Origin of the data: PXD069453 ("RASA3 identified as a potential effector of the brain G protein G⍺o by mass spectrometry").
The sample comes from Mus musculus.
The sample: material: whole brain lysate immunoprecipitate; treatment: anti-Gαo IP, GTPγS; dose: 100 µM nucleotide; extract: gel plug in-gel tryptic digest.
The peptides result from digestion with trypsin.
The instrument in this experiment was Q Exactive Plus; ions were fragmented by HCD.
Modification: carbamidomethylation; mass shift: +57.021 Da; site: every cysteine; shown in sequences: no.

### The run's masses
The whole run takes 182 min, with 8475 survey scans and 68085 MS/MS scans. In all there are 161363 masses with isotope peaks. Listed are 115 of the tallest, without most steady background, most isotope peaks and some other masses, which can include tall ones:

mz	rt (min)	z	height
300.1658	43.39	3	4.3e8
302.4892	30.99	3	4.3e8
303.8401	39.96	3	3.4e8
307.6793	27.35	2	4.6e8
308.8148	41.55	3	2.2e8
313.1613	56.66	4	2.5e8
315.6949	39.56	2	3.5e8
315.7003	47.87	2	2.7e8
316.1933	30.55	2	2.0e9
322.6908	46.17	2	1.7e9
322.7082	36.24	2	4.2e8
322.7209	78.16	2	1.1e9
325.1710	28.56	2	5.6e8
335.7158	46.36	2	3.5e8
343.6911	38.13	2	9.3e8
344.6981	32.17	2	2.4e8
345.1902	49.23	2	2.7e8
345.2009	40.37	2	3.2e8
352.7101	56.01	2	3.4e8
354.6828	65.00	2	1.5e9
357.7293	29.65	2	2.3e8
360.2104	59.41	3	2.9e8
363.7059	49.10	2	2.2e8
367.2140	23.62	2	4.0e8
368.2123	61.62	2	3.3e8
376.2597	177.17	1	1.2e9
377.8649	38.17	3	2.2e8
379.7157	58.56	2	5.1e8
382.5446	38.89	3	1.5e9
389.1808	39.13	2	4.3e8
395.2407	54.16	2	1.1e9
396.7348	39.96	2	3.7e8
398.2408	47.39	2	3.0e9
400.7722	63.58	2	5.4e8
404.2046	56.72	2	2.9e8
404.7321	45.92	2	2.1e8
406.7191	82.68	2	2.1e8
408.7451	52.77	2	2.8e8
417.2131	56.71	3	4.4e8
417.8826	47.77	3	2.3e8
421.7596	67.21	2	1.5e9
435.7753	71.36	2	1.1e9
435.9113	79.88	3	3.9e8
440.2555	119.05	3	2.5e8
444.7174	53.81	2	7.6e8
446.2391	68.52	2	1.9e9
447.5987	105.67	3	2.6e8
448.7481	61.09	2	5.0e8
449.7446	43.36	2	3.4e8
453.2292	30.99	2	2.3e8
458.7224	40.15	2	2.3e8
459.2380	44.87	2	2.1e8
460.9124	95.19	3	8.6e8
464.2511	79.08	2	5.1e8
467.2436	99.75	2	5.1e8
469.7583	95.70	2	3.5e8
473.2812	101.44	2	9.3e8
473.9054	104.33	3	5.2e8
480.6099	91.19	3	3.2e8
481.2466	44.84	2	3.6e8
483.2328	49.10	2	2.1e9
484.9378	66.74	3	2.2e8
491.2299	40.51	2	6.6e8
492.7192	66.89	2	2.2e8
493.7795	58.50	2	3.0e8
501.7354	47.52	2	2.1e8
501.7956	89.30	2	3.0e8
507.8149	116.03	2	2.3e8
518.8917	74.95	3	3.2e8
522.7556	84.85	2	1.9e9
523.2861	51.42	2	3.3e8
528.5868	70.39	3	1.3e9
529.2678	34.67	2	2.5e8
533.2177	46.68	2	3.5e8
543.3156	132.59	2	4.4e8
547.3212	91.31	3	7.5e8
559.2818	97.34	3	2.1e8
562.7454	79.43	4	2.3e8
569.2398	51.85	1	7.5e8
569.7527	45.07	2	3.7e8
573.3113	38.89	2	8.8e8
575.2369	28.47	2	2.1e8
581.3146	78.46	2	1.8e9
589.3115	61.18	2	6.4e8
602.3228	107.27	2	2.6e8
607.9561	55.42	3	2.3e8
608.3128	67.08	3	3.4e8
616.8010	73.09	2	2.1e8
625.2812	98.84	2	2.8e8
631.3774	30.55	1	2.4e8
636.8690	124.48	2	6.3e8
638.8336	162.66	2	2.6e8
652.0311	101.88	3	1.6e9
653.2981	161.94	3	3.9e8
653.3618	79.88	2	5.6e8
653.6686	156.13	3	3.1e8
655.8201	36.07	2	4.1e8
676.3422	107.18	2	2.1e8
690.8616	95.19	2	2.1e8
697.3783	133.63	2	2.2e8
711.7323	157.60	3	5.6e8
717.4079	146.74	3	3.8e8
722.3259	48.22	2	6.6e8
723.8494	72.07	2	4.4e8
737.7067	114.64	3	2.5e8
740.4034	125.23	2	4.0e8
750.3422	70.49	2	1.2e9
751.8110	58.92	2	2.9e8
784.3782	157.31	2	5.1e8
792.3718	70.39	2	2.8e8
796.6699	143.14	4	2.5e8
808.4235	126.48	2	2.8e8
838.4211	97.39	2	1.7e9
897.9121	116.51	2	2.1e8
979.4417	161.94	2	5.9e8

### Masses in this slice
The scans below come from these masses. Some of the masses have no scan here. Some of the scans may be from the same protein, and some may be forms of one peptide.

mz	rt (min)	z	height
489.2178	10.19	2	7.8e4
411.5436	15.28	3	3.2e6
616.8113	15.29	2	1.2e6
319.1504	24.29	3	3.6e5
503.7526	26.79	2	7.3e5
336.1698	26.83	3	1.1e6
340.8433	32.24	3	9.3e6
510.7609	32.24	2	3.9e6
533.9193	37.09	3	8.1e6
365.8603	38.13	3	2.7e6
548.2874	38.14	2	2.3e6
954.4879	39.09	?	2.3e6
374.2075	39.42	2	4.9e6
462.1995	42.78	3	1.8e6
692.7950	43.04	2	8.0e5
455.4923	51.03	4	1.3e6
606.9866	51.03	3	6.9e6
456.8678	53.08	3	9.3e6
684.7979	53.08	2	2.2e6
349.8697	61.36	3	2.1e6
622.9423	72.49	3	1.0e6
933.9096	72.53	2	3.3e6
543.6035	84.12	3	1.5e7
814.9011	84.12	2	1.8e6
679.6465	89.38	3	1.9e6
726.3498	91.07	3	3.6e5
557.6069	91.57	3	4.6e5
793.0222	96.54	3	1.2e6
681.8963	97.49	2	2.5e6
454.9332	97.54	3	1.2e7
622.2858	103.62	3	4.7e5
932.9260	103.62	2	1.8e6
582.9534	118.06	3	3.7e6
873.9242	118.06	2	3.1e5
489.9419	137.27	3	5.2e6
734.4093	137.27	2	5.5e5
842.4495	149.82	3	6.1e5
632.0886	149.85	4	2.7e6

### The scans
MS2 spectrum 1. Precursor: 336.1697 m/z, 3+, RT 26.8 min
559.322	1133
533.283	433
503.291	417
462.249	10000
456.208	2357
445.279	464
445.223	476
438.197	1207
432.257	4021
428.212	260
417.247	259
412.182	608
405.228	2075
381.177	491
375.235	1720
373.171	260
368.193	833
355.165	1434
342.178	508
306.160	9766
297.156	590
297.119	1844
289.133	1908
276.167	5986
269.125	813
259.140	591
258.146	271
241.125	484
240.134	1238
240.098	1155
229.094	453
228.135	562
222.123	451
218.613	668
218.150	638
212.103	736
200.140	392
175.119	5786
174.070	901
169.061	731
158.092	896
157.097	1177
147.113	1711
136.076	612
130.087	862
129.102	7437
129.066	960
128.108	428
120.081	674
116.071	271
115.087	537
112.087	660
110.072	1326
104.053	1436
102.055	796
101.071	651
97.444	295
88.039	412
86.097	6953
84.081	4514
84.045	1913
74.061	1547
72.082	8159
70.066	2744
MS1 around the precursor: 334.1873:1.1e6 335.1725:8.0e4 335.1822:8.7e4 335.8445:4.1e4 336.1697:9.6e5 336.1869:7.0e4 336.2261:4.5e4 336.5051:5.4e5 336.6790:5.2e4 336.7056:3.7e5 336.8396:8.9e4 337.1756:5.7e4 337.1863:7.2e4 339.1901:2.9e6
Rank 1: EKDTAGVMR
Match probability: 0.99
Fragment assignments: imm(V) at 72.082, imm(T) at 74.061, imm(E-H2O) at 84.045, imm(K-NH3) at 84.081, imm(D) at 88.039, internal AG-CO at 101.071, a1 at 102.055, imm(M) at 104.053, imm(R-NH3) at 112.087, internal AG at 129.066, internal GV-CO at 129.102, internal GV at 157.097, y1-NH3 at 158.092, y1 at 175.119, internal AGV at 228.135, b2-H2O at 240.134, b2 at 258.146, y2-NH3 at 289.133, y2 at 306.160, b3-H2O at 355.165, b3 at 373.171, y3 at 405.228, y4-NH3 at 445.223, b4-H2O at 456.208, y4 at 462.249, y5 at 533.283

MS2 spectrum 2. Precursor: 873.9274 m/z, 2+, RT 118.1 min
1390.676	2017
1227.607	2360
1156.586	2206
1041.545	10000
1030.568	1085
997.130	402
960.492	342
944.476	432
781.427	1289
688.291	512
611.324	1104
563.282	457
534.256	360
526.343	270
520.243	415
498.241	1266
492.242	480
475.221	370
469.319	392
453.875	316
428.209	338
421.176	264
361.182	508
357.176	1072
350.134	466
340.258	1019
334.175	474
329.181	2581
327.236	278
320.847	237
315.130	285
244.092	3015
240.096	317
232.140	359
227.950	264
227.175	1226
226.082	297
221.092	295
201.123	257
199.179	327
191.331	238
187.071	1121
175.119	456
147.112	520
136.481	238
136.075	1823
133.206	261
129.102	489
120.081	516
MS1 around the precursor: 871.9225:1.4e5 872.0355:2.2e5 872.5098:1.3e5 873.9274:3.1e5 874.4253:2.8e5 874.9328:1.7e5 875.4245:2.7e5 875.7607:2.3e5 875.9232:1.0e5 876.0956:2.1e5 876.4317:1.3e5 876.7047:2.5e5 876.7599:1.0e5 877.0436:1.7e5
Rank 1: GEGLYADPYGLLHEGR
Match probability: 0.99
Fragment assignments: imm(Y) at 136.075, y1 at 175.119, b2 at 187.071, internal LL-CO at 199.179, internal YG at 221.092, b3-H2O at 226.082, internal LL at 227.175, y2 at 232.140, b3 at 244.092, a4 at 329.181, internal GLY at 334.175, internal YAD at 350.134, b4 at 357.176, y3 at 361.182, a5 at 492.242, y4 at 498.241, b5 at 520.243, y5 at 611.324, b7-H2O at 688.291, y7 at 781.427, y9 at 1041.545, y11 at 1227.607, y12 at 1390.676

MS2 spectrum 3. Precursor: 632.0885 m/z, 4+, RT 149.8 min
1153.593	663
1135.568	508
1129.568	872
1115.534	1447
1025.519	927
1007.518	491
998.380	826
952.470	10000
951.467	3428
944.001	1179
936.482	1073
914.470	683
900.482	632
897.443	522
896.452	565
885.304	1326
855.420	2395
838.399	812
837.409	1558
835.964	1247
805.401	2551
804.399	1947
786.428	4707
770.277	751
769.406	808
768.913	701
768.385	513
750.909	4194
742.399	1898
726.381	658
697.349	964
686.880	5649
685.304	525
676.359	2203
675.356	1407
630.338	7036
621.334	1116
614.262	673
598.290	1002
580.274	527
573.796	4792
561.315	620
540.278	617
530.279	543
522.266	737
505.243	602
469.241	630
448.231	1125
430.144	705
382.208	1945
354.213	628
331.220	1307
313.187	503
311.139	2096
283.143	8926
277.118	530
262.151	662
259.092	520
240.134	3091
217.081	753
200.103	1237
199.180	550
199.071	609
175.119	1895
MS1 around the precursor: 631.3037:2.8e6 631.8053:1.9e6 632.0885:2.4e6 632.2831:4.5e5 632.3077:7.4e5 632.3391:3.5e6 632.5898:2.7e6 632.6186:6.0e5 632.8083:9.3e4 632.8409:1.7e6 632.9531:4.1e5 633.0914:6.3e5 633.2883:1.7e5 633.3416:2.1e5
Rank 1: EKPGQVSEVAQLISQTLEQERR
Match probability: 0.99
Fragment assignments: y1 at 175.119, internal SE-H2O at 199.071, internal AQ at 200.103, internal SE at 217.081, b2-H2O at 240.134, internal AQL at 313.187, y2 at 331.220, internal PGQV at 382.208, internal PGQVS at 469.241, b5-H2O at 522.266, y8(2+) at 530.279, b5 at 540.278, y9(2+) at 573.796, b6-H2O at 621.334, y10(2+) at 630.338, y11(2+) at 686.880, b7 at 726.381, y12-NH3(2+) at 742.399, y12(2+) at 750.909, y13(2+) at 786.428, y14(2+) at 835.964, b8-H2O at 837.409, b8-NH3 at 838.399, b8 at 855.420, y15(2+) at 900.482, y7-NH3 at 914.470, b9-H2O at 936.482, y16(2+) at 944.001, b10-H2O at 1007.518, b10 at 1025.519, y9-NH3 at 1129.568, b11-H2O at 1135.568, b11 at 1153.593
Looks chimeric with: FYFENLWSR (2+), giving y2 at 262.151, b2 at 311.139, y3 at 448.231, y4 at 561.315, y5 at 675.356, y6 at 804.399, y7 at 951.467

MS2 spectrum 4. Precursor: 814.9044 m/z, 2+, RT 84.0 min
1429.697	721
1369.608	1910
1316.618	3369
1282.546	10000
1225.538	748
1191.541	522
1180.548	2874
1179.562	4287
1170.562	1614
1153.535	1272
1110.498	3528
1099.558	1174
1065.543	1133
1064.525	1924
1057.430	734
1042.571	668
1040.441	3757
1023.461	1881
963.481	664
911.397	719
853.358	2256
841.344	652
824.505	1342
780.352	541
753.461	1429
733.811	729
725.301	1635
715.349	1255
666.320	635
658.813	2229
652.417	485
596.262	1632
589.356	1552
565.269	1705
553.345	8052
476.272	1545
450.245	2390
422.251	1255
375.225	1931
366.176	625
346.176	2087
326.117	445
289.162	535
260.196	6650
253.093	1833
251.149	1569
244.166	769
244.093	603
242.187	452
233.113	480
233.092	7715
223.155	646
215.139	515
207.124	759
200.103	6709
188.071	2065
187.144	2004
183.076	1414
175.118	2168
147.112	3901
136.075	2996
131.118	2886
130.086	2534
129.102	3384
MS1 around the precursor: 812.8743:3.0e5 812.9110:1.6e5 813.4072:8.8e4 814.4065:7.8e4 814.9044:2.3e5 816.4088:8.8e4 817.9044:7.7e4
Rank 1: AQLHDTNMELTDLK
Match probability: 0.99
Fragment assignments: y1-H2O at 129.102, y1-NH3 at 130.086, y1 at 147.112, b2-NH3 at 183.076, internal LT-CO at 187.144, b2 at 200.103, internal LT at 215.139, internal LH-CO at 223.155, y2-H2O at 242.187, internal LH at 251.149, internal HD at 253.093, y2 at 260.196, internal LHD at 366.176, y3 at 375.225, a4 at 422.251, b4 at 450.245, y4 at 476.272, b5 at 565.269, y5 at 589.356, y11(2+) at 658.813, b6 at 666.320, y12(2+) at 715.349, b7 at 780.352, b8 at 911.397, y8 at 963.481, b9 at 1040.441, y9 at 1064.525, b10 at 1153.535, y10 at 1179.562, y11 at 1316.618, b12 at 1369.608, y12 at 1429.697

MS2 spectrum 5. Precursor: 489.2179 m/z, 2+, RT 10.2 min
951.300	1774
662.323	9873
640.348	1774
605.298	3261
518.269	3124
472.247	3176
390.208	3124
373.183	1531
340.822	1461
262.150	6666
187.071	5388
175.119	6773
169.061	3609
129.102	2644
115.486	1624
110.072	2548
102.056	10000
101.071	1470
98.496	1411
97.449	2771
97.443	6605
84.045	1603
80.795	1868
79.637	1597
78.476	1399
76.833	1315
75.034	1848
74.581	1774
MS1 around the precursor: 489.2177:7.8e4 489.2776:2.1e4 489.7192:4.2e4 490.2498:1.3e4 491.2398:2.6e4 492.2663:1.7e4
Rank 1: EGEGSQQSR
Match probability: 0.99
Fragment assignments: imm(E-H2O) at 84.045, imm(Q) at 101.071, a1 at 102.056, b2-H2O at 169.061, y1 at 175.119, b2 at 187.071, y2 at 262.150, y3-NH3 at 373.183, y3 at 390.208, y4 at 518.269, y5 at 605.298, y6 at 662.323

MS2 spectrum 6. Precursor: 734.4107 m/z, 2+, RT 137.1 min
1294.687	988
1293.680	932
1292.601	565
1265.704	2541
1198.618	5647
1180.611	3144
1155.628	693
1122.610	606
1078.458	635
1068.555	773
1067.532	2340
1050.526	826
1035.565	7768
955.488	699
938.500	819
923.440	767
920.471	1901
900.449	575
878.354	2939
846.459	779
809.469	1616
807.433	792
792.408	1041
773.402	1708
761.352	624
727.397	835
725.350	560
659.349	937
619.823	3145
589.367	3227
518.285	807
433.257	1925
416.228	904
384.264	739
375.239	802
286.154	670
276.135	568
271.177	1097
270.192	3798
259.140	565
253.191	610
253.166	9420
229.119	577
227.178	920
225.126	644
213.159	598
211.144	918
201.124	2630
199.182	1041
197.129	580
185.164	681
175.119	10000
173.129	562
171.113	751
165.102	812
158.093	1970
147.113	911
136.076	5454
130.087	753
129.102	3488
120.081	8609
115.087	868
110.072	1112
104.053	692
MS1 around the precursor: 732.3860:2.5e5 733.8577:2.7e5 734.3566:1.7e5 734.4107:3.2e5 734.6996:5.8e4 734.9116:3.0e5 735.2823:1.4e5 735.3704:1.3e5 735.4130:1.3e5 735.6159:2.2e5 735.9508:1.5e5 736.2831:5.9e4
Rank 1: IRYPENFFLLR
Match probability: 0.99
Fragment assignments: imm(F) at 120.081, imm(Y) at 136.076, y1-NH3 at 158.093, y1 at 175.119, internal LL-CO at 199.182, internal LL at 227.178, b2-NH3 at 253.166, b2 at 270.192, y2-NH3 at 271.177, y3-NH3 at 384.264, b3-NH3 at 416.228, b3 at 433.257, y8(2+) at 518.285, b5 at 659.349, b6 at 773.402, y6 at 809.469, b7 at 920.471, y7 at 938.500, y8 at 1035.565, b8 at 1067.532, b9 at 1180.611, y9 at 1198.618, a10 at 1265.704, b10 at 1293.680, b10 isotope at 1294.687

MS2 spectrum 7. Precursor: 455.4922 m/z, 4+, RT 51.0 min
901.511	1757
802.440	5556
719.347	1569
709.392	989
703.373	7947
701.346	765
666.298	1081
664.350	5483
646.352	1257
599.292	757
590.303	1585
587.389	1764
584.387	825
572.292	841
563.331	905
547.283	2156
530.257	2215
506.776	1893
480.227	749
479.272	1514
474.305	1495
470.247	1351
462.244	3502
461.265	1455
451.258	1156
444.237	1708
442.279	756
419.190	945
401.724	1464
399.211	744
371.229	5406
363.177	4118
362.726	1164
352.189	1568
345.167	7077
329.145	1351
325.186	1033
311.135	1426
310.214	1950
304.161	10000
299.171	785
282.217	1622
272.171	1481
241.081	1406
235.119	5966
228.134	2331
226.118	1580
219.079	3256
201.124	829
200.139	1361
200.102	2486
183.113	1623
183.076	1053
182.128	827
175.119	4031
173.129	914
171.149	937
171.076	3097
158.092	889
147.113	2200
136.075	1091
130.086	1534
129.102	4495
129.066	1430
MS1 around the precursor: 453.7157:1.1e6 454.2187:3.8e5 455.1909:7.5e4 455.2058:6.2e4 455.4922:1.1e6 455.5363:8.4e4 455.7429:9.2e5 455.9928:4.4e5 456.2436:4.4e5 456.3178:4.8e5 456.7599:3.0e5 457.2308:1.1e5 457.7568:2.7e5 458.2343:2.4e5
Rank 1: HPQVQEAQVVGVKDER
Match probability: 0.99
Fragment assignments: y1-NH3 at 158.092, y1 at 175.119, internal AQ at 200.102, internal QV-CO at 200.139, internal PQ at 226.118, internal QV at 228.134, b2 at 235.119, internal AQV at 299.171, y2 at 304.161, internal QEA-H2O at 311.135, internal PQV at 325.186, internal QEA at 329.145, b3-H2O at 345.167, y6(2+) at 352.189, b3 at 363.177, y7(2+) at 401.724, y3 at 419.190, b4-H2O at 444.237, y8(2+) at 451.258, b4 at 462.244, y9-NH3(2+) at 506.776, y4-NH3 at 530.257, y4 at 547.283, b5-H2O at 572.292, b5 at 590.303, y5 at 646.352, y6 at 703.373, b6 at 719.347, y7 at 802.440, y8 at 901.511

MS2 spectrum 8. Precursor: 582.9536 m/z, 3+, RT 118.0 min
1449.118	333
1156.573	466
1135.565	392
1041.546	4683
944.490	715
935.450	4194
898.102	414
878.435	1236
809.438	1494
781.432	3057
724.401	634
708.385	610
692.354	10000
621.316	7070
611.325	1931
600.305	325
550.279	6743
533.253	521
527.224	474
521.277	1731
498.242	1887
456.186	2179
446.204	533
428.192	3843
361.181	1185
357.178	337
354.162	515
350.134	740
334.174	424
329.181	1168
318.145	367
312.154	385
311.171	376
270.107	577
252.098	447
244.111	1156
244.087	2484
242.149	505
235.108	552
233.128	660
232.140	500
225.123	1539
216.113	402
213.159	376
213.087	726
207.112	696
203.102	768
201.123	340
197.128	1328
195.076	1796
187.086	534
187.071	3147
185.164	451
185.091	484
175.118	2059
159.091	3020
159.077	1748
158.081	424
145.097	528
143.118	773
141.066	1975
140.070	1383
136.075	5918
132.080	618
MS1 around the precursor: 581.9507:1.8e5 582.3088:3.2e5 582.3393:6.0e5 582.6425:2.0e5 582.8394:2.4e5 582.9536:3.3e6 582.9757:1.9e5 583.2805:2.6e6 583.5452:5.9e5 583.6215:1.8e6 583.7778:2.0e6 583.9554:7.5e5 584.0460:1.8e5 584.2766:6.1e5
The same neutral mass as scan 2, in a different charge state and at about the same time. The peaks in common include scan 2's b4, y1, y2, y3, y4, y5, y7 and y9.
Rank 1: GEGLYADPYGLLHEGR
Match probability: 0.99
Fragment assignments: imm(Y) at 136.075, a2 at 159.077, y1 at 175.118, b2 at 187.071, y2 at 232.140, internal PYG at 318.145, a4 at 329.181, internal GLY at 334.174, internal YAD at 350.134, b4 at 357.178, y3 at 361.181, y4 at 498.242, y9(2+) at 521.277, y5 at 611.325, y7 at 781.432, y8 at 944.490, y9 at 1041.546, y10 at 1156.573

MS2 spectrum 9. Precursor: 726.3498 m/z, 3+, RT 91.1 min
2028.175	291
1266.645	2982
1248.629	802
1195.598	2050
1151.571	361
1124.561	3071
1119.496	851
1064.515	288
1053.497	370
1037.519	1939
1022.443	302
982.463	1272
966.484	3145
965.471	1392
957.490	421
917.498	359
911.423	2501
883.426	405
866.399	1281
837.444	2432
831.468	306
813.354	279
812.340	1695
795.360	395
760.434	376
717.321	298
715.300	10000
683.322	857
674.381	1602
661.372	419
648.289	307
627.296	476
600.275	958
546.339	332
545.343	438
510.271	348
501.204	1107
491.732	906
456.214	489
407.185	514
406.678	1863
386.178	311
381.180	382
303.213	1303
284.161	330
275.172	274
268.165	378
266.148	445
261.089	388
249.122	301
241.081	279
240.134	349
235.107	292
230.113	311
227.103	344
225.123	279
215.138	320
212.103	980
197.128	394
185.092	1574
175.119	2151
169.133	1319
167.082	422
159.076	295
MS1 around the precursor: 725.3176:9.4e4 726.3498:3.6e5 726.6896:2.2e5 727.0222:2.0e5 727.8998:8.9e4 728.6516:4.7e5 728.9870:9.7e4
Rank 1: RNDDVDPVAASAEYELEKR
Match probability: 0.90
Fragment assignments: internal AS at 159.076, internal PV-CO at 169.133, y1 at 175.119, internal PV at 197.128, internal AAS-H2O at 212.103, internal AAS at 230.113, internal PVA at 268.165, y2 at 303.213, b3 at 386.178, b7(2+) at 406.678, b8(2+) at 456.214, b9(2+) at 491.732, b4 at 501.204, y4 at 545.343, b5 at 600.275, y5 at 674.381, b6 at 715.300, b7 at 812.340, y6 at 837.444, a8 at 883.426, b8 at 911.423, y7 at 966.484, b9 at 982.463, y8 at 1037.519, b10 at 1053.497, y9 at 1124.561, y10 at 1195.598, y11-H2O at 1248.629, y11 at 1266.645
Looks chimeric with: TTPSVVAFTADGER (2+), giving y7 at 795.360, y8 at 866.399, y9 at 965.471, y11 at 1151.571

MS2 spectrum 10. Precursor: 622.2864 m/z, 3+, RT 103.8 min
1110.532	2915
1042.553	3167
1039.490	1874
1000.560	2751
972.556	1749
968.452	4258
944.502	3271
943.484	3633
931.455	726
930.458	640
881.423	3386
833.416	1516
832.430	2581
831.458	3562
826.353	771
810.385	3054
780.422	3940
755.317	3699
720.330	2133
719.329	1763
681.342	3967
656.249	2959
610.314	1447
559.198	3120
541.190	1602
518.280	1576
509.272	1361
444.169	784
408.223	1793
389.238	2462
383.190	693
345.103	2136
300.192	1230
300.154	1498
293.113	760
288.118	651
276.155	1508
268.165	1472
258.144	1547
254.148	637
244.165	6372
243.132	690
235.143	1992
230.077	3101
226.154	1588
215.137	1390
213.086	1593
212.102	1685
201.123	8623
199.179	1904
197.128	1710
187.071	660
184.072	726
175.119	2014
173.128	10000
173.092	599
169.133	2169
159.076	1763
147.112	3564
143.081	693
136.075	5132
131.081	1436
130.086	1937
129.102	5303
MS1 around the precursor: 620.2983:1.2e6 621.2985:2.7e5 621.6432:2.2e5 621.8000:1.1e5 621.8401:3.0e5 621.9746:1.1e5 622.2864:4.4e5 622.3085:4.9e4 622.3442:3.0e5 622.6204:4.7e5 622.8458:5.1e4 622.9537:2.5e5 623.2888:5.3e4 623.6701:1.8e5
Rank 1: NDDVDPVAASAEYELEK
Match probability: 0.99
Fragment assignments: y1-H2O at 129.102, y1-NH3 at 130.086, imm(Y) at 136.075, y1 at 147.112, b2 at 230.077, y2-H2O at 258.144, internal PVA at 268.165, y2 at 276.155, internal SAE at 288.118, b3 at 345.103, internal DPVA at 383.190, y3 at 389.238, b4 at 444.169, y4 at 518.280, b5-H2O at 541.190, b5 at 559.198, b6 at 656.249, y5 at 681.342, b7 at 755.317, y6 at 810.385, b8 at 826.353, y7 at 881.423, y8 at 968.452, y9 at 1039.490, y10 at 1110.532

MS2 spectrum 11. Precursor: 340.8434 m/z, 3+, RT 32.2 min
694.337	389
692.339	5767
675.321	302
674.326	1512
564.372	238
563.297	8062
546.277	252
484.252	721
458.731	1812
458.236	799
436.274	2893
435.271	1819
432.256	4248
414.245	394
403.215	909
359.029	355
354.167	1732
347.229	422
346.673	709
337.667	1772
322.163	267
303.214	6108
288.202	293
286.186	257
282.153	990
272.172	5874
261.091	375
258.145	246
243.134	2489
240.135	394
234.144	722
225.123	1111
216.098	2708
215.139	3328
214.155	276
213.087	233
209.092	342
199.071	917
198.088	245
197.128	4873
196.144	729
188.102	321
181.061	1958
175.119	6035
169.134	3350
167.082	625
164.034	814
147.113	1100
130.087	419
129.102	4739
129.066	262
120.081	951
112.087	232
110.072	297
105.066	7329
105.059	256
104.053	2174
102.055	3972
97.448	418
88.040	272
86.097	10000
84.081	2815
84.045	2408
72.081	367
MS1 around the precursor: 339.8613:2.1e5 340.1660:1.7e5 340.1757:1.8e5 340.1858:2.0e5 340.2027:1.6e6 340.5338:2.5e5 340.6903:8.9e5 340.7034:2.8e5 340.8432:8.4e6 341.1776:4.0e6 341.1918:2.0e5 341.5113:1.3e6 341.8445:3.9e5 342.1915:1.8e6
Rank 1: SQLEMEKR
Match probability: 0.99
Fragment assignments: imm(E-H2O) at 84.045, imm(K-NH3) at 84.081, imm(L/I) at 86.097, imm(E) at 102.055, imm(M) at 104.053, imm(R-NH3) at 112.087, y1 at 175.119, a2 at 188.102, b2-H2O at 198.088, b2-NH3 at 199.071, internal LE-CO at 215.139, b2 at 216.098, internal LE-H2O at 225.123, internal EK-H2O at 240.135, internal LE at 243.134, internal EK at 258.145, internal EM at 261.091, y4(2+) at 282.153, y2-NH3 at 286.186, y2 at 303.214, y5-H2O(2+) at 337.667, y5(2+) at 346.673, y6(2+) at 403.215, y3-H2O at 414.245, y3 at 432.256, y7-H2O(2+) at 458.236, y7-NH3(2+) at 458.731, y4 at 563.297, y5-H2O at 674.326, y5 at 692.339

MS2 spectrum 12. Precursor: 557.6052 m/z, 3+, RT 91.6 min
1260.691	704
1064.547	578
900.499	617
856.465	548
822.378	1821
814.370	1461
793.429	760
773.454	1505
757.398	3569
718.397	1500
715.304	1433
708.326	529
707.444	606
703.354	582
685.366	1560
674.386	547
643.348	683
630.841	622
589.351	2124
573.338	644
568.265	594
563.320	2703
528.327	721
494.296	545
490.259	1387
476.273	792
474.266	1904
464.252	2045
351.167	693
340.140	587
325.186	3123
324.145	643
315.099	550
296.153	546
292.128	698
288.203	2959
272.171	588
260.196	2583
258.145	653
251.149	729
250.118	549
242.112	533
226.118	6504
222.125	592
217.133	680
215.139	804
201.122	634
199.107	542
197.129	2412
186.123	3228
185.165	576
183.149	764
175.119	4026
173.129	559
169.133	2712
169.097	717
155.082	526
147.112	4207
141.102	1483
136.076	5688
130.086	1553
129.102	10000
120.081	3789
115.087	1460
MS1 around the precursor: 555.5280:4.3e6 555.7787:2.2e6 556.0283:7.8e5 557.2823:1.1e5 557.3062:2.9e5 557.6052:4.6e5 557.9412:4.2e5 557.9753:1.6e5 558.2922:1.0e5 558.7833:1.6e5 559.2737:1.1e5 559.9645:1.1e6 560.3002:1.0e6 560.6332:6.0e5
Relative to scan 4, the neutral mass is about 42.00 Da heavier. The peaks in common include that scan's y1, y2, y4, y5 and y9. Shifted by that mass: scan 4's b6 to 708.326.
Rank 1: (+42.01)-AQLHDTNMELTDLK
Match probability: 0.85
Fragment assignments: y1-H2O at 129.102, y1-NH3 at 130.086, y1 at 147.112, b2 at 242.112, y2 at 260.196, y4 at 476.273, y5 at 589.351, b6 at 708.326, y6 at 718.397, b7 at 822.378, y9 at 1064.547

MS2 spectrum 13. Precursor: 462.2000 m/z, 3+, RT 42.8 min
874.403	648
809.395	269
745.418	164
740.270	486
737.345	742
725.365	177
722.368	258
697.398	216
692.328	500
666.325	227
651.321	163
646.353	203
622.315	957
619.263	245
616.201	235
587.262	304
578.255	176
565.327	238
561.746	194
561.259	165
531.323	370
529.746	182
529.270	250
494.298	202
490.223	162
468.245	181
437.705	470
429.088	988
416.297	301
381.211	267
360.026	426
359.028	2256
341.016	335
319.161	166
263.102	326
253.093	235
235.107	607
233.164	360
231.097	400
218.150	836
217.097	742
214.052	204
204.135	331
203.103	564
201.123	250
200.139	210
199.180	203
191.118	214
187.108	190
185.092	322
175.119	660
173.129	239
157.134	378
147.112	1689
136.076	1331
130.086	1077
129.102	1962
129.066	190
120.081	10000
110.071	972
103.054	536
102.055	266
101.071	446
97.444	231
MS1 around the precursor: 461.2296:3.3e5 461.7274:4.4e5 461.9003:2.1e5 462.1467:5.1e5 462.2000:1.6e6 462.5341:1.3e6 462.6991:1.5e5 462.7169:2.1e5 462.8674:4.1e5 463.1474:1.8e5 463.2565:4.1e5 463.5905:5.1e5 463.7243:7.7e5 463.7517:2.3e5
Rank 1: FDTM(+15.99)HDGPSYAK
Match probability: 0.99
Fragment assignments: imm(H) at 110.071, imm(F) at 120.081, y1-H2O at 129.102, y1-NH3 at 130.086, imm(Y) at 136.076, y1 at 147.112, internal PS at 185.092, y2-H2O at 200.139, y2-NH3 at 201.123, y2 at 218.150, a2 at 235.107, internal HD at 253.093, b2 at 263.102, y3 at 381.211, y8(2+) at 437.705, y4 at 468.245, y10-CH4SO(2+) at 529.746, y10(2+) at 561.746, y11-CH4SO(2+) at 587.262, y11(2+) at 619.263, y6 at 622.315, y7 at 737.345, y8 at 874.403

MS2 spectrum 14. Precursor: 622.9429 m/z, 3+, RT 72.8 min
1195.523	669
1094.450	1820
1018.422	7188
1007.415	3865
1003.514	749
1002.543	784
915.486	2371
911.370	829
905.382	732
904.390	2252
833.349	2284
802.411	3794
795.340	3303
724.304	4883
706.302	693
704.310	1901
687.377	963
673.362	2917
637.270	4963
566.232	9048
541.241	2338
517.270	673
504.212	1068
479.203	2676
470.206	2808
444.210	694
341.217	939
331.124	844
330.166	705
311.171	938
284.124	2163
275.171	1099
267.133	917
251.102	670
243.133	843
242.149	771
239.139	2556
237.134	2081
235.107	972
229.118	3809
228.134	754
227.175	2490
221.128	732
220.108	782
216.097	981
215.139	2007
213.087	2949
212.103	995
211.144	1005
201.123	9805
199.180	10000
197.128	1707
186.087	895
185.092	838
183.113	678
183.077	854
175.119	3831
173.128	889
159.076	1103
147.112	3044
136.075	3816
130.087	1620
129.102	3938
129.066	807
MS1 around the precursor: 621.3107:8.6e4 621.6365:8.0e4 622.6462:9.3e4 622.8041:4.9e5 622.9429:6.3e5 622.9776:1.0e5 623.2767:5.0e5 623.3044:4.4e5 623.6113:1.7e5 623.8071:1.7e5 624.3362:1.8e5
Rank 1: DLTGGDLTSPDASASSCGR
Match probability: 0.99
Fragment assignments: y1 at 175.119, a2 at 201.123, internal TGG at 216.097, b2 at 229.118, internal PDA at 284.124, b3 at 330.166, internal TGGD at 331.124, b5 at 444.210, y4 at 479.203, y10(2+) at 504.212, y5 at 566.232, y6 at 637.270, y7-H2O at 706.302, y7 at 724.304, y8 at 795.340, y10 at 1007.415, y11 at 1094.450

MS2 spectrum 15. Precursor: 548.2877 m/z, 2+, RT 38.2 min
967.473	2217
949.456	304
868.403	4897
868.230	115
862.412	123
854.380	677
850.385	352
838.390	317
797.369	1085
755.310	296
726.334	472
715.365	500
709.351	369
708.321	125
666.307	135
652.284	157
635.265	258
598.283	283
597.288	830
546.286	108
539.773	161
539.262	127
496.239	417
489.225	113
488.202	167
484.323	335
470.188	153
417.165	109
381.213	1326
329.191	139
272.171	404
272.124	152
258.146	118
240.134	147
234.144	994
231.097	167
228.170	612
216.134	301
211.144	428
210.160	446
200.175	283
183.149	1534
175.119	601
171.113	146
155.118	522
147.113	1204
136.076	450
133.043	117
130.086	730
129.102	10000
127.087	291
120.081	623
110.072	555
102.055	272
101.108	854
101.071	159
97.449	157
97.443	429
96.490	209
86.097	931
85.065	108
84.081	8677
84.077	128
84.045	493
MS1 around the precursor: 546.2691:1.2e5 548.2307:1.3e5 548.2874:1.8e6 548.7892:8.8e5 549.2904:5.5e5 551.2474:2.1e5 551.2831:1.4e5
Rank 1: KVAAETDFSK
Match probability: 0.99
Fragment assignments: imm(E-H2O) at 84.045, imm(K-NH3) at 84.081, a1 at 101.108, imm(E) at 102.055, imm(F) at 120.081, y1-H2O at 129.102, y1-NH3 at 130.086, y1 at 147.113, a2 at 200.175, b2-H2O at 210.160, b2-NH3 at 211.144, y2-H2O at 216.134, b2 at 228.170, y2 at 234.144, internal AAE at 272.124, y3 at 381.213, internal AETD at 417.165, y4 at 496.239, parent-NH3(2+) at 539.773, y5 at 597.288, y6-H2O at 708.321, b7 at 715.365, y6 at 726.334, y7 at 797.369, y8 at 868.403, b9 at 949.456, y9 at 967.473

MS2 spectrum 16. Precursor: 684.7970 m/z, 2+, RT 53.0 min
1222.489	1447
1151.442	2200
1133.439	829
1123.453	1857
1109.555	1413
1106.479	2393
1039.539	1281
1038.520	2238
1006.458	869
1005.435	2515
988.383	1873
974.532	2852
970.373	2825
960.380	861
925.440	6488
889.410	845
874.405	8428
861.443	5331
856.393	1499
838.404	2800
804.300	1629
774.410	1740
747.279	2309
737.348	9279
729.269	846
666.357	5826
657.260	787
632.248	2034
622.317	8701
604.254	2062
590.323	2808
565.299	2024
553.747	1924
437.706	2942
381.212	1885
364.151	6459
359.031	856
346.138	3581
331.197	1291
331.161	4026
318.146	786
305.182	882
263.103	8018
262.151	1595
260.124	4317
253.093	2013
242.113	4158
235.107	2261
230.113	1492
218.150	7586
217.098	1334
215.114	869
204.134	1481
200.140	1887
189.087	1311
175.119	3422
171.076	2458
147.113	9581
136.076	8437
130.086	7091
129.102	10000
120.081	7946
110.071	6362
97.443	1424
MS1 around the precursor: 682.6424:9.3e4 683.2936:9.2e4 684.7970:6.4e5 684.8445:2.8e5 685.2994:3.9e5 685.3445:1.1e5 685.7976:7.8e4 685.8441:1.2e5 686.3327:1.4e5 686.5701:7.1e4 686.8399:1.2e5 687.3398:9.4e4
Relative to scan 13, this peptide measures about 16.00 Da lighter. Shared peaks include that scan's b2, y1, y2, y3, y6, y7, y8 and y8(2+). Moved by the same mass, divided by the ion's charge: scan 13's y10(2+) to 553.747.
Rank 1: FDTMHDGPSYAK
Match probability: 0.99
Fragment assignments: imm(H) at 110.071, imm(F) at 120.081, y1-H2O at 129.102, y1-NH3 at 130.086, imm(Y) at 136.076, y1 at 147.113, y2-H2O at 200.140, y2 at 218.150, a2 at 235.107, internal GPS at 242.113, internal HD at 253.093, b2 at 263.103, b3-H2O at 346.138, b3 at 364.151, y3 at 381.212, y8(2+) at 437.706, y10(2+) at 553.747, y5 at 565.299, a5 at 604.254, y6 at 622.317, b5 at 632.248, b6-H2O at 729.269, y7 at 737.348, b6 at 747.279, b7 at 804.300, y8-H2O at 856.393, y8 at 874.405, b9-H2O at 970.373, b9 at 988.383, y9 at 1005.435, y10 at 1106.479, a10 at 1123.453, b10-H2O at 1133.439, b10 at 1151.442, b11 at 1222.489
Looks chimeric with: TSAALSTM(+15.99)GSAISR (2+), giving y1 at 175.119, b2 at 189.087, b3 at 260.124, y2 at 262.151, b4 at 331.161, y6 at 590.323, y8 at 838.404, y9 at 925.440, y10 at 1038.520, y11 at 1109.555

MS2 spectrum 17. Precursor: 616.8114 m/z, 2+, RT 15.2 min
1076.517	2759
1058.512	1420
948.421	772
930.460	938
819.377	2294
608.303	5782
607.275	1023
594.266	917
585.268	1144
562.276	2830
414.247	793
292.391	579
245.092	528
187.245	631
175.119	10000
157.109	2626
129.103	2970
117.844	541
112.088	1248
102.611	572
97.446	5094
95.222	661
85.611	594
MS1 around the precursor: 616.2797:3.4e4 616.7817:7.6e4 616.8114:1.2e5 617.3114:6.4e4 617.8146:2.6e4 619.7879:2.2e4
Rank 1: RKEQEQMQR
Match probability: 0.99
Fragment assignments: imm(R-NH3) at 112.088, y1-H2O at 157.109, y1 at 175.119, b3 at 414.247, y4 at 562.276, parent-NH3(2+) at 608.303, y6 at 819.377, b7 at 930.460, y7 at 948.421, b8 at 1058.512, y8 at 1076.517

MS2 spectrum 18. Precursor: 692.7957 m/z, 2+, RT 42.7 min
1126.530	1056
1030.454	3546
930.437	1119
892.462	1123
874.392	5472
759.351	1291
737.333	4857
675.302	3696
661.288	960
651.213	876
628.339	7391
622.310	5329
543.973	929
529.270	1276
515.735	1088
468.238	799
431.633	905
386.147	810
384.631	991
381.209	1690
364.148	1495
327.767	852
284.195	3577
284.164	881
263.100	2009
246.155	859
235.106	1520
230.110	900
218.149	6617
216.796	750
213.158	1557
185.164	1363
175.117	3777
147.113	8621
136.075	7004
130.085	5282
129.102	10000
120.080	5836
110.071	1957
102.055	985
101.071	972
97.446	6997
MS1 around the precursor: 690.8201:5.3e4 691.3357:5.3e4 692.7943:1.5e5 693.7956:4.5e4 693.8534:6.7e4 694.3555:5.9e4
The same neutral mass as scan 13, at another charge and at about the same time. The peaks in common include that scan's b2, y1, y2, y3, y4, y6, y7 and y8.
Rank 1: FDTM(+15.99)HDGPSYAK
Match probability: 0.99
Fragment assignments: imm(H) at 110.071, imm(F) at 120.080, y1-H2O at 129.102, y1-NH3 at 130.085, imm(Y) at 136.075, y1 at 147.113, y2 at 218.149, a2 at 235.106, b2 at 263.100, b3 at 364.148, y3 at 381.209, internal TM(+15.99)H at 386.147, y4 at 468.238, y6 at 622.310, y7 at 737.333, y8 at 874.392

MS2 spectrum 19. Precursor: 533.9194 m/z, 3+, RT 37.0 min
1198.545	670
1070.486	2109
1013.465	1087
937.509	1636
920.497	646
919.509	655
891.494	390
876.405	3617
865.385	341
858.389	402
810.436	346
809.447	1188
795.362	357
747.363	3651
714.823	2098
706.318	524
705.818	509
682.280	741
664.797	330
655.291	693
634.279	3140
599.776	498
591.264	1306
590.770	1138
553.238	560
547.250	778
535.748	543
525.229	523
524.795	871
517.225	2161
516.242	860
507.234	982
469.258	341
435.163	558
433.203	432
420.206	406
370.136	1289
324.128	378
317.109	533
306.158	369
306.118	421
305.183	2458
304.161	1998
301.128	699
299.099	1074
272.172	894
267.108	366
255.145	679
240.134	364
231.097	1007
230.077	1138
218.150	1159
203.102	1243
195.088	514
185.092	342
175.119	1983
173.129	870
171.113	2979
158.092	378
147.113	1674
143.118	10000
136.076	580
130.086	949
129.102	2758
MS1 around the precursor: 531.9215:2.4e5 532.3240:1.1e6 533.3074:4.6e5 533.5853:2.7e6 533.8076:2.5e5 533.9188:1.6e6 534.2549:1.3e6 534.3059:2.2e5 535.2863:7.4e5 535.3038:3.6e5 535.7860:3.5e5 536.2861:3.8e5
Rank 1: AVTEQGHELSNEER at M+1
Match probability: 0.90
Fragment assignments: a2 at 143.118, y1-NH3 at 158.092, b2 at 171.113, y1 at 175.119, internal GH at 195.088, internal TE-CO at 203.102, internal TE at 231.097, internal HE at 267.108, y2 at 304.161, internal GHE-H2O at 306.118, internal GHE at 324.128, y3 at 433.203, y8(2+) at 507.234, y9(2+) at 535.748, y4 at 547.250, y10-H2O(2+) at 590.770, y10-NH3(2+) at 591.264, y10(2+) at 599.776, y5 at 634.279, y11-H2O(2+) at 655.291, y12-H2O(2+) at 705.818, b7-NH3 at 706.318, y12(2+) at 714.823, y6 at 747.363, y7-H2O at 858.389, y7 at 876.405, y8 at 1013.465, y9 at 1070.486, y10 at 1198.545

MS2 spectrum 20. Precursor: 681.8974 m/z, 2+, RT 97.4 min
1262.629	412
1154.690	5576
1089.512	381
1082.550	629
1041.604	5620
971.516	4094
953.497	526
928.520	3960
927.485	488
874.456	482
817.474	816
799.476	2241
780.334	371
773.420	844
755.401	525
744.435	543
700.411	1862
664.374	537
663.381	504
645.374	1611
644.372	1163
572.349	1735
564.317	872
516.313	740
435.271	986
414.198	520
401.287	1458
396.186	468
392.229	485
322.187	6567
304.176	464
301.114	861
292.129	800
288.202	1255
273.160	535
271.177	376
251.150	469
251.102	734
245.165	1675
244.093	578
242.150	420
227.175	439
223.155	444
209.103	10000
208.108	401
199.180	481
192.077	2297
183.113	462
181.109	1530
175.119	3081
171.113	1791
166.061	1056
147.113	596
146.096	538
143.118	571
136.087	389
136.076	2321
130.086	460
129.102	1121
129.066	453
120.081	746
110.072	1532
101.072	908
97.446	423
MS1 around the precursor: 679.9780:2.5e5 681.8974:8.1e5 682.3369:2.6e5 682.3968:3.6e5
Rank 1: AHLLEVQGLQVR
Match probability: 0.99
Fragment assignments: imm(Q) at 101.072, imm(H) at 110.072, internal GL-CO at 143.118, internal GL at 171.113, y1 at 175.119, a2 at 181.109, internal LL-CO at 199.180, b2 at 209.103, internal HL-CO at 223.155, internal LL at 227.175, internal LQ at 242.150, internal HL at 251.150, b3-H2O at 304.176, b3 at 322.187, internal EVQG at 414.198, b4 at 435.271, b5 at 564.317, y5 at 572.349, b6-H2O at 645.374, b6 at 663.381, y6 at 700.411, y7 at 799.476, y8 at 928.520, y9 at 1041.604, y10 at 1154.690

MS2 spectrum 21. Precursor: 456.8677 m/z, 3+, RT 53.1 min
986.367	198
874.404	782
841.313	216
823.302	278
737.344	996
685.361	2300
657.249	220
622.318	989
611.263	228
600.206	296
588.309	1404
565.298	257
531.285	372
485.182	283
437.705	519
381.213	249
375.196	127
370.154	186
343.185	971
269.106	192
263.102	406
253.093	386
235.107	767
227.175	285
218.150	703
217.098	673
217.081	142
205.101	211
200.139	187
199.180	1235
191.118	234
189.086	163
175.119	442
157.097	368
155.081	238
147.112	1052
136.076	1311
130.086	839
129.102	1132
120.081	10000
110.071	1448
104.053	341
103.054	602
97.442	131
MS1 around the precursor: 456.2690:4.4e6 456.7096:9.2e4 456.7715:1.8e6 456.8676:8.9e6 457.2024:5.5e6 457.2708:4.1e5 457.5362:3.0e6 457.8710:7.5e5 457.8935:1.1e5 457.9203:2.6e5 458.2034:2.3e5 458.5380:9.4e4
The same neutral mass as scan 16, in a different charge state and at about the same time. The peaks in common include that scan's y1, y2, y3, y5, y6, y7, y8 and y8(2+).
Rank 1: FDTMHDGPSYAK
Match probability: 0.99
Fragment assignments: imm(M) at 104.053, imm(H) at 110.071, imm(F) at 120.081, y1-H2O at 129.102, y1-NH3 at 130.086, imm(Y) at 136.076, y1 at 147.112, internal GP at 155.081, internal DT-CO at 189.086, y2-H2O at 200.139, internal DT at 217.081, y2 at 218.150, a2 at 235.107, internal HD at 253.093, b2 at 263.102, internal MH at 269.106, internal TMH at 370.154, y3 at 381.213, y8(2+) at 437.705, internal DTMH at 485.182, y5 at 565.298, y11(2+) at 611.263, y6 at 622.318, y7 at 737.344, y8 at 874.404

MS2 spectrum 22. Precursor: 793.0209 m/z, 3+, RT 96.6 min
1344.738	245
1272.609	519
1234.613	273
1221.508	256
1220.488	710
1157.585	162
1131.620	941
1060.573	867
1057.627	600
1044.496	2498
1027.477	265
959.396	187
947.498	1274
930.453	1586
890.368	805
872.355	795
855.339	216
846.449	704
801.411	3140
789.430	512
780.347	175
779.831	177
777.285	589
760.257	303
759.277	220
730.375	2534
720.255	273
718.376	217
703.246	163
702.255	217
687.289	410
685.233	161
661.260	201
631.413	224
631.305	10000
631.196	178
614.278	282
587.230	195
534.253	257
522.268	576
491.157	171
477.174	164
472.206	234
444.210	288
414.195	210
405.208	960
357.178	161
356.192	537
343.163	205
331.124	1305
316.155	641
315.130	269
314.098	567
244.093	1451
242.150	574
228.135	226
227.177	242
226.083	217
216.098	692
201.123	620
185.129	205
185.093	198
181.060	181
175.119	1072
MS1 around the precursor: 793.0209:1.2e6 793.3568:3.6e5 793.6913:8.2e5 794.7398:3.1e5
Rank 1: QTSCQDGLSQDLNEAVPETER
Match probability: 0.99
Fragment assignments: y1 at 175.119, internal LS at 201.123, internal SQ at 216.098, internal LN at 228.135, internal QD at 244.093, internal NEA at 315.130, y5(2+) at 316.155, internal SQD at 331.124, internal DLN at 343.163, y6-NH3(2+) at 357.178, y3 at 405.208, internal QDGL at 414.195, internal LSQD at 444.210, internal DLNE at 472.206, b4 at 477.174, internal SCQD at 491.157, y4 at 534.253, b5-H2O at 587.230, y5-NH3 at 614.278, y5 at 631.305, b6-H2O at 702.255, b6 at 720.255, y6 at 730.375, b7-H2O at 759.277, b7-NH3 at 760.257, b7 at 777.285, y7 at 801.411, b8-H2O at 872.355, b8 at 890.368, y8 at 930.453, b9-H2O at 959.396, y9-NH3 at 1027.477, y9 at 1044.496, y10 at 1157.585, b11 at 1220.488, y11 at 1272.609

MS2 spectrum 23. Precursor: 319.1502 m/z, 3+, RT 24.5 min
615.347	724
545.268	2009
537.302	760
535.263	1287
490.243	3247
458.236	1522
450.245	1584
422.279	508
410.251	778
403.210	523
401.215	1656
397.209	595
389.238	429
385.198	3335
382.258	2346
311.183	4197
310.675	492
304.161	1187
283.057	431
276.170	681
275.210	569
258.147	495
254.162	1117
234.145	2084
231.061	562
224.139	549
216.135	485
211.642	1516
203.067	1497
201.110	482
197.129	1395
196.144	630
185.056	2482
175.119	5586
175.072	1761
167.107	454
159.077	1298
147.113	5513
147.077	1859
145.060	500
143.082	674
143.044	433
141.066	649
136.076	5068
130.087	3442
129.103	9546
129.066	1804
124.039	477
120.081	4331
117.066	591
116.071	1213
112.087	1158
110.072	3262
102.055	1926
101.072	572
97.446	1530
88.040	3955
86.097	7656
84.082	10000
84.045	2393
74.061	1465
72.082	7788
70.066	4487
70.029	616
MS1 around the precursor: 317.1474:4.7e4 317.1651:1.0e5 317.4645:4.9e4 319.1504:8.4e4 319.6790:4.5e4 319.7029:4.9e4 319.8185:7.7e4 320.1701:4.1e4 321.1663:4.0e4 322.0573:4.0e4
Rank 1: DDSTDFKK
Match probability: 0.95
Fragment assignments: y1(2+) at 74.061, imm(K-NH3) at 84.082, a1 at 88.040, imm(F) at 120.081, y1-H2O at 129.103, y1-NH3 at 130.087, y1 at 147.113, a2 at 203.067, y3(2+) at 211.642, b2 at 231.061, y2 at 275.210, y5-H2O(2+) at 310.675, y3 at 422.279, y4 at 537.302

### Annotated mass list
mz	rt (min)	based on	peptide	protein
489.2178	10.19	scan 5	EGEGSQQSR	Ppp1r9a
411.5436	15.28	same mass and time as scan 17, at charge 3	RKEQEQMQR	Ppp1r9a
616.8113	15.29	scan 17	RKEQEQMQR	Ppp1r9a
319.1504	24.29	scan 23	DDSTDFKK	Ppp1r12a
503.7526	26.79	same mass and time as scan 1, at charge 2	EKDTAGVMR	Ppp1r12a
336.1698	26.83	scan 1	EKDTAGVMR	Ppp1r12a
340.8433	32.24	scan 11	SQLEMEKR	Ppp1r12a
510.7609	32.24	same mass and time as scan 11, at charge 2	SQLEMEKR	Ppp1r12a
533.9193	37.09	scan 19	AVTEQGHELSNEER at M+1	Ywhab
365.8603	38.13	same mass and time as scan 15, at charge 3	KVAAETDFSK	Srcin1
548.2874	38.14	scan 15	KVAAETDFSK	Srcin1
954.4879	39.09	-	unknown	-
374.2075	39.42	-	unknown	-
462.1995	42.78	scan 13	FDTM(+15.99)HDGPSYAK	Ppp1r9a
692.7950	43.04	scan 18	FDTM(+15.99)HDGPSYAK	Ppp1r9a
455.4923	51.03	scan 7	HPQVQEAQVVGVKDER	Acsf2
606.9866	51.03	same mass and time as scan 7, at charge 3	HPQVQEAQVVGVKDER	Acsf2
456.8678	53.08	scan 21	FDTMHDGPSYAK	Ppp1r9a
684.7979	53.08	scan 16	FDTMHDGPSYAK	Ppp1r9a
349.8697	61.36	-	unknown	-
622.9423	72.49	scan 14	DLTGGDLTSPDASASSCGR	Ppp1r9a
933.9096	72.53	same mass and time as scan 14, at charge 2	DLTGGDLTSPDASASSCGR	Ppp1r9a
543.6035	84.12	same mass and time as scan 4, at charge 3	AQLHDTNMELTDLK	Ppp1r12a
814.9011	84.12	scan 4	AQLHDTNMELTDLK	Ppp1r12a
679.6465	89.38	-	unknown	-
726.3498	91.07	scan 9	RNDDVDPVAASAEYELEKR	Ppp1r9a
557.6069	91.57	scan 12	(+42.01)-AQLHDTNMELTDLK	Ppp1r12a
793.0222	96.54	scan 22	QTSCQDGLSQDLNEAVPETER	Ppp1r9a
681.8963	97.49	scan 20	AHLLEVQGLQVR	Ppp1r9a
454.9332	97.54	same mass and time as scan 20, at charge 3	AHLLEVQGLQVR	Ppp1r9a
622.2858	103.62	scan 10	NDDVDPVAASAEYELEK	Ppp1r9a
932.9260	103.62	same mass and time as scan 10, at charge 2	NDDVDPVAASAEYELEK	Ppp1r9a
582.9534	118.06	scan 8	GEGLYADPYGLLHEGR	Srcin1
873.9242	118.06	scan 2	GEGLYADPYGLLHEGR	Srcin1
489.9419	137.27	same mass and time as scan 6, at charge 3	IRYPENFFLLR	Ppp1ca
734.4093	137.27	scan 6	IRYPENFFLLR	Ppp1ca
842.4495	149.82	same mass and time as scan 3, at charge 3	EKPGQVSEVAQLISQTLEQERR	Ppp1r9a
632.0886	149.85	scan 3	EKPGQVSEVAQLISQTLEQERR	Ppp1r9a

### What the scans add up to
- Scans 1, 4, 11, 12 and 23: 4 peptides of Protein phosphatase 1 regulatory subunit 12A (Ppp1r12a, Q9DBR7). These scans cover residues 461-469, 926-933, 947-960 and 977-984 of its 1029 residues.
- Scans 2, 8 and 15: 2 peptides of SRC kinase signaling inhibitor 1 (Srcin1, Q9QWI6). These scans cover residues 460-475 and 914-923 of its 1250 residues.
- Scans 3, 5, 9, 10, 13, 14, 16, 17, 18, 20, 21 and 22: 9 peptides of Neurabin-1 (Ppp1r9a, H3BJD6). These scans cover residues 47-55, 127-138, 364-382, 479-497, 592-613, 799-810, 858-878 and 1269-1277 of its 1292 residues.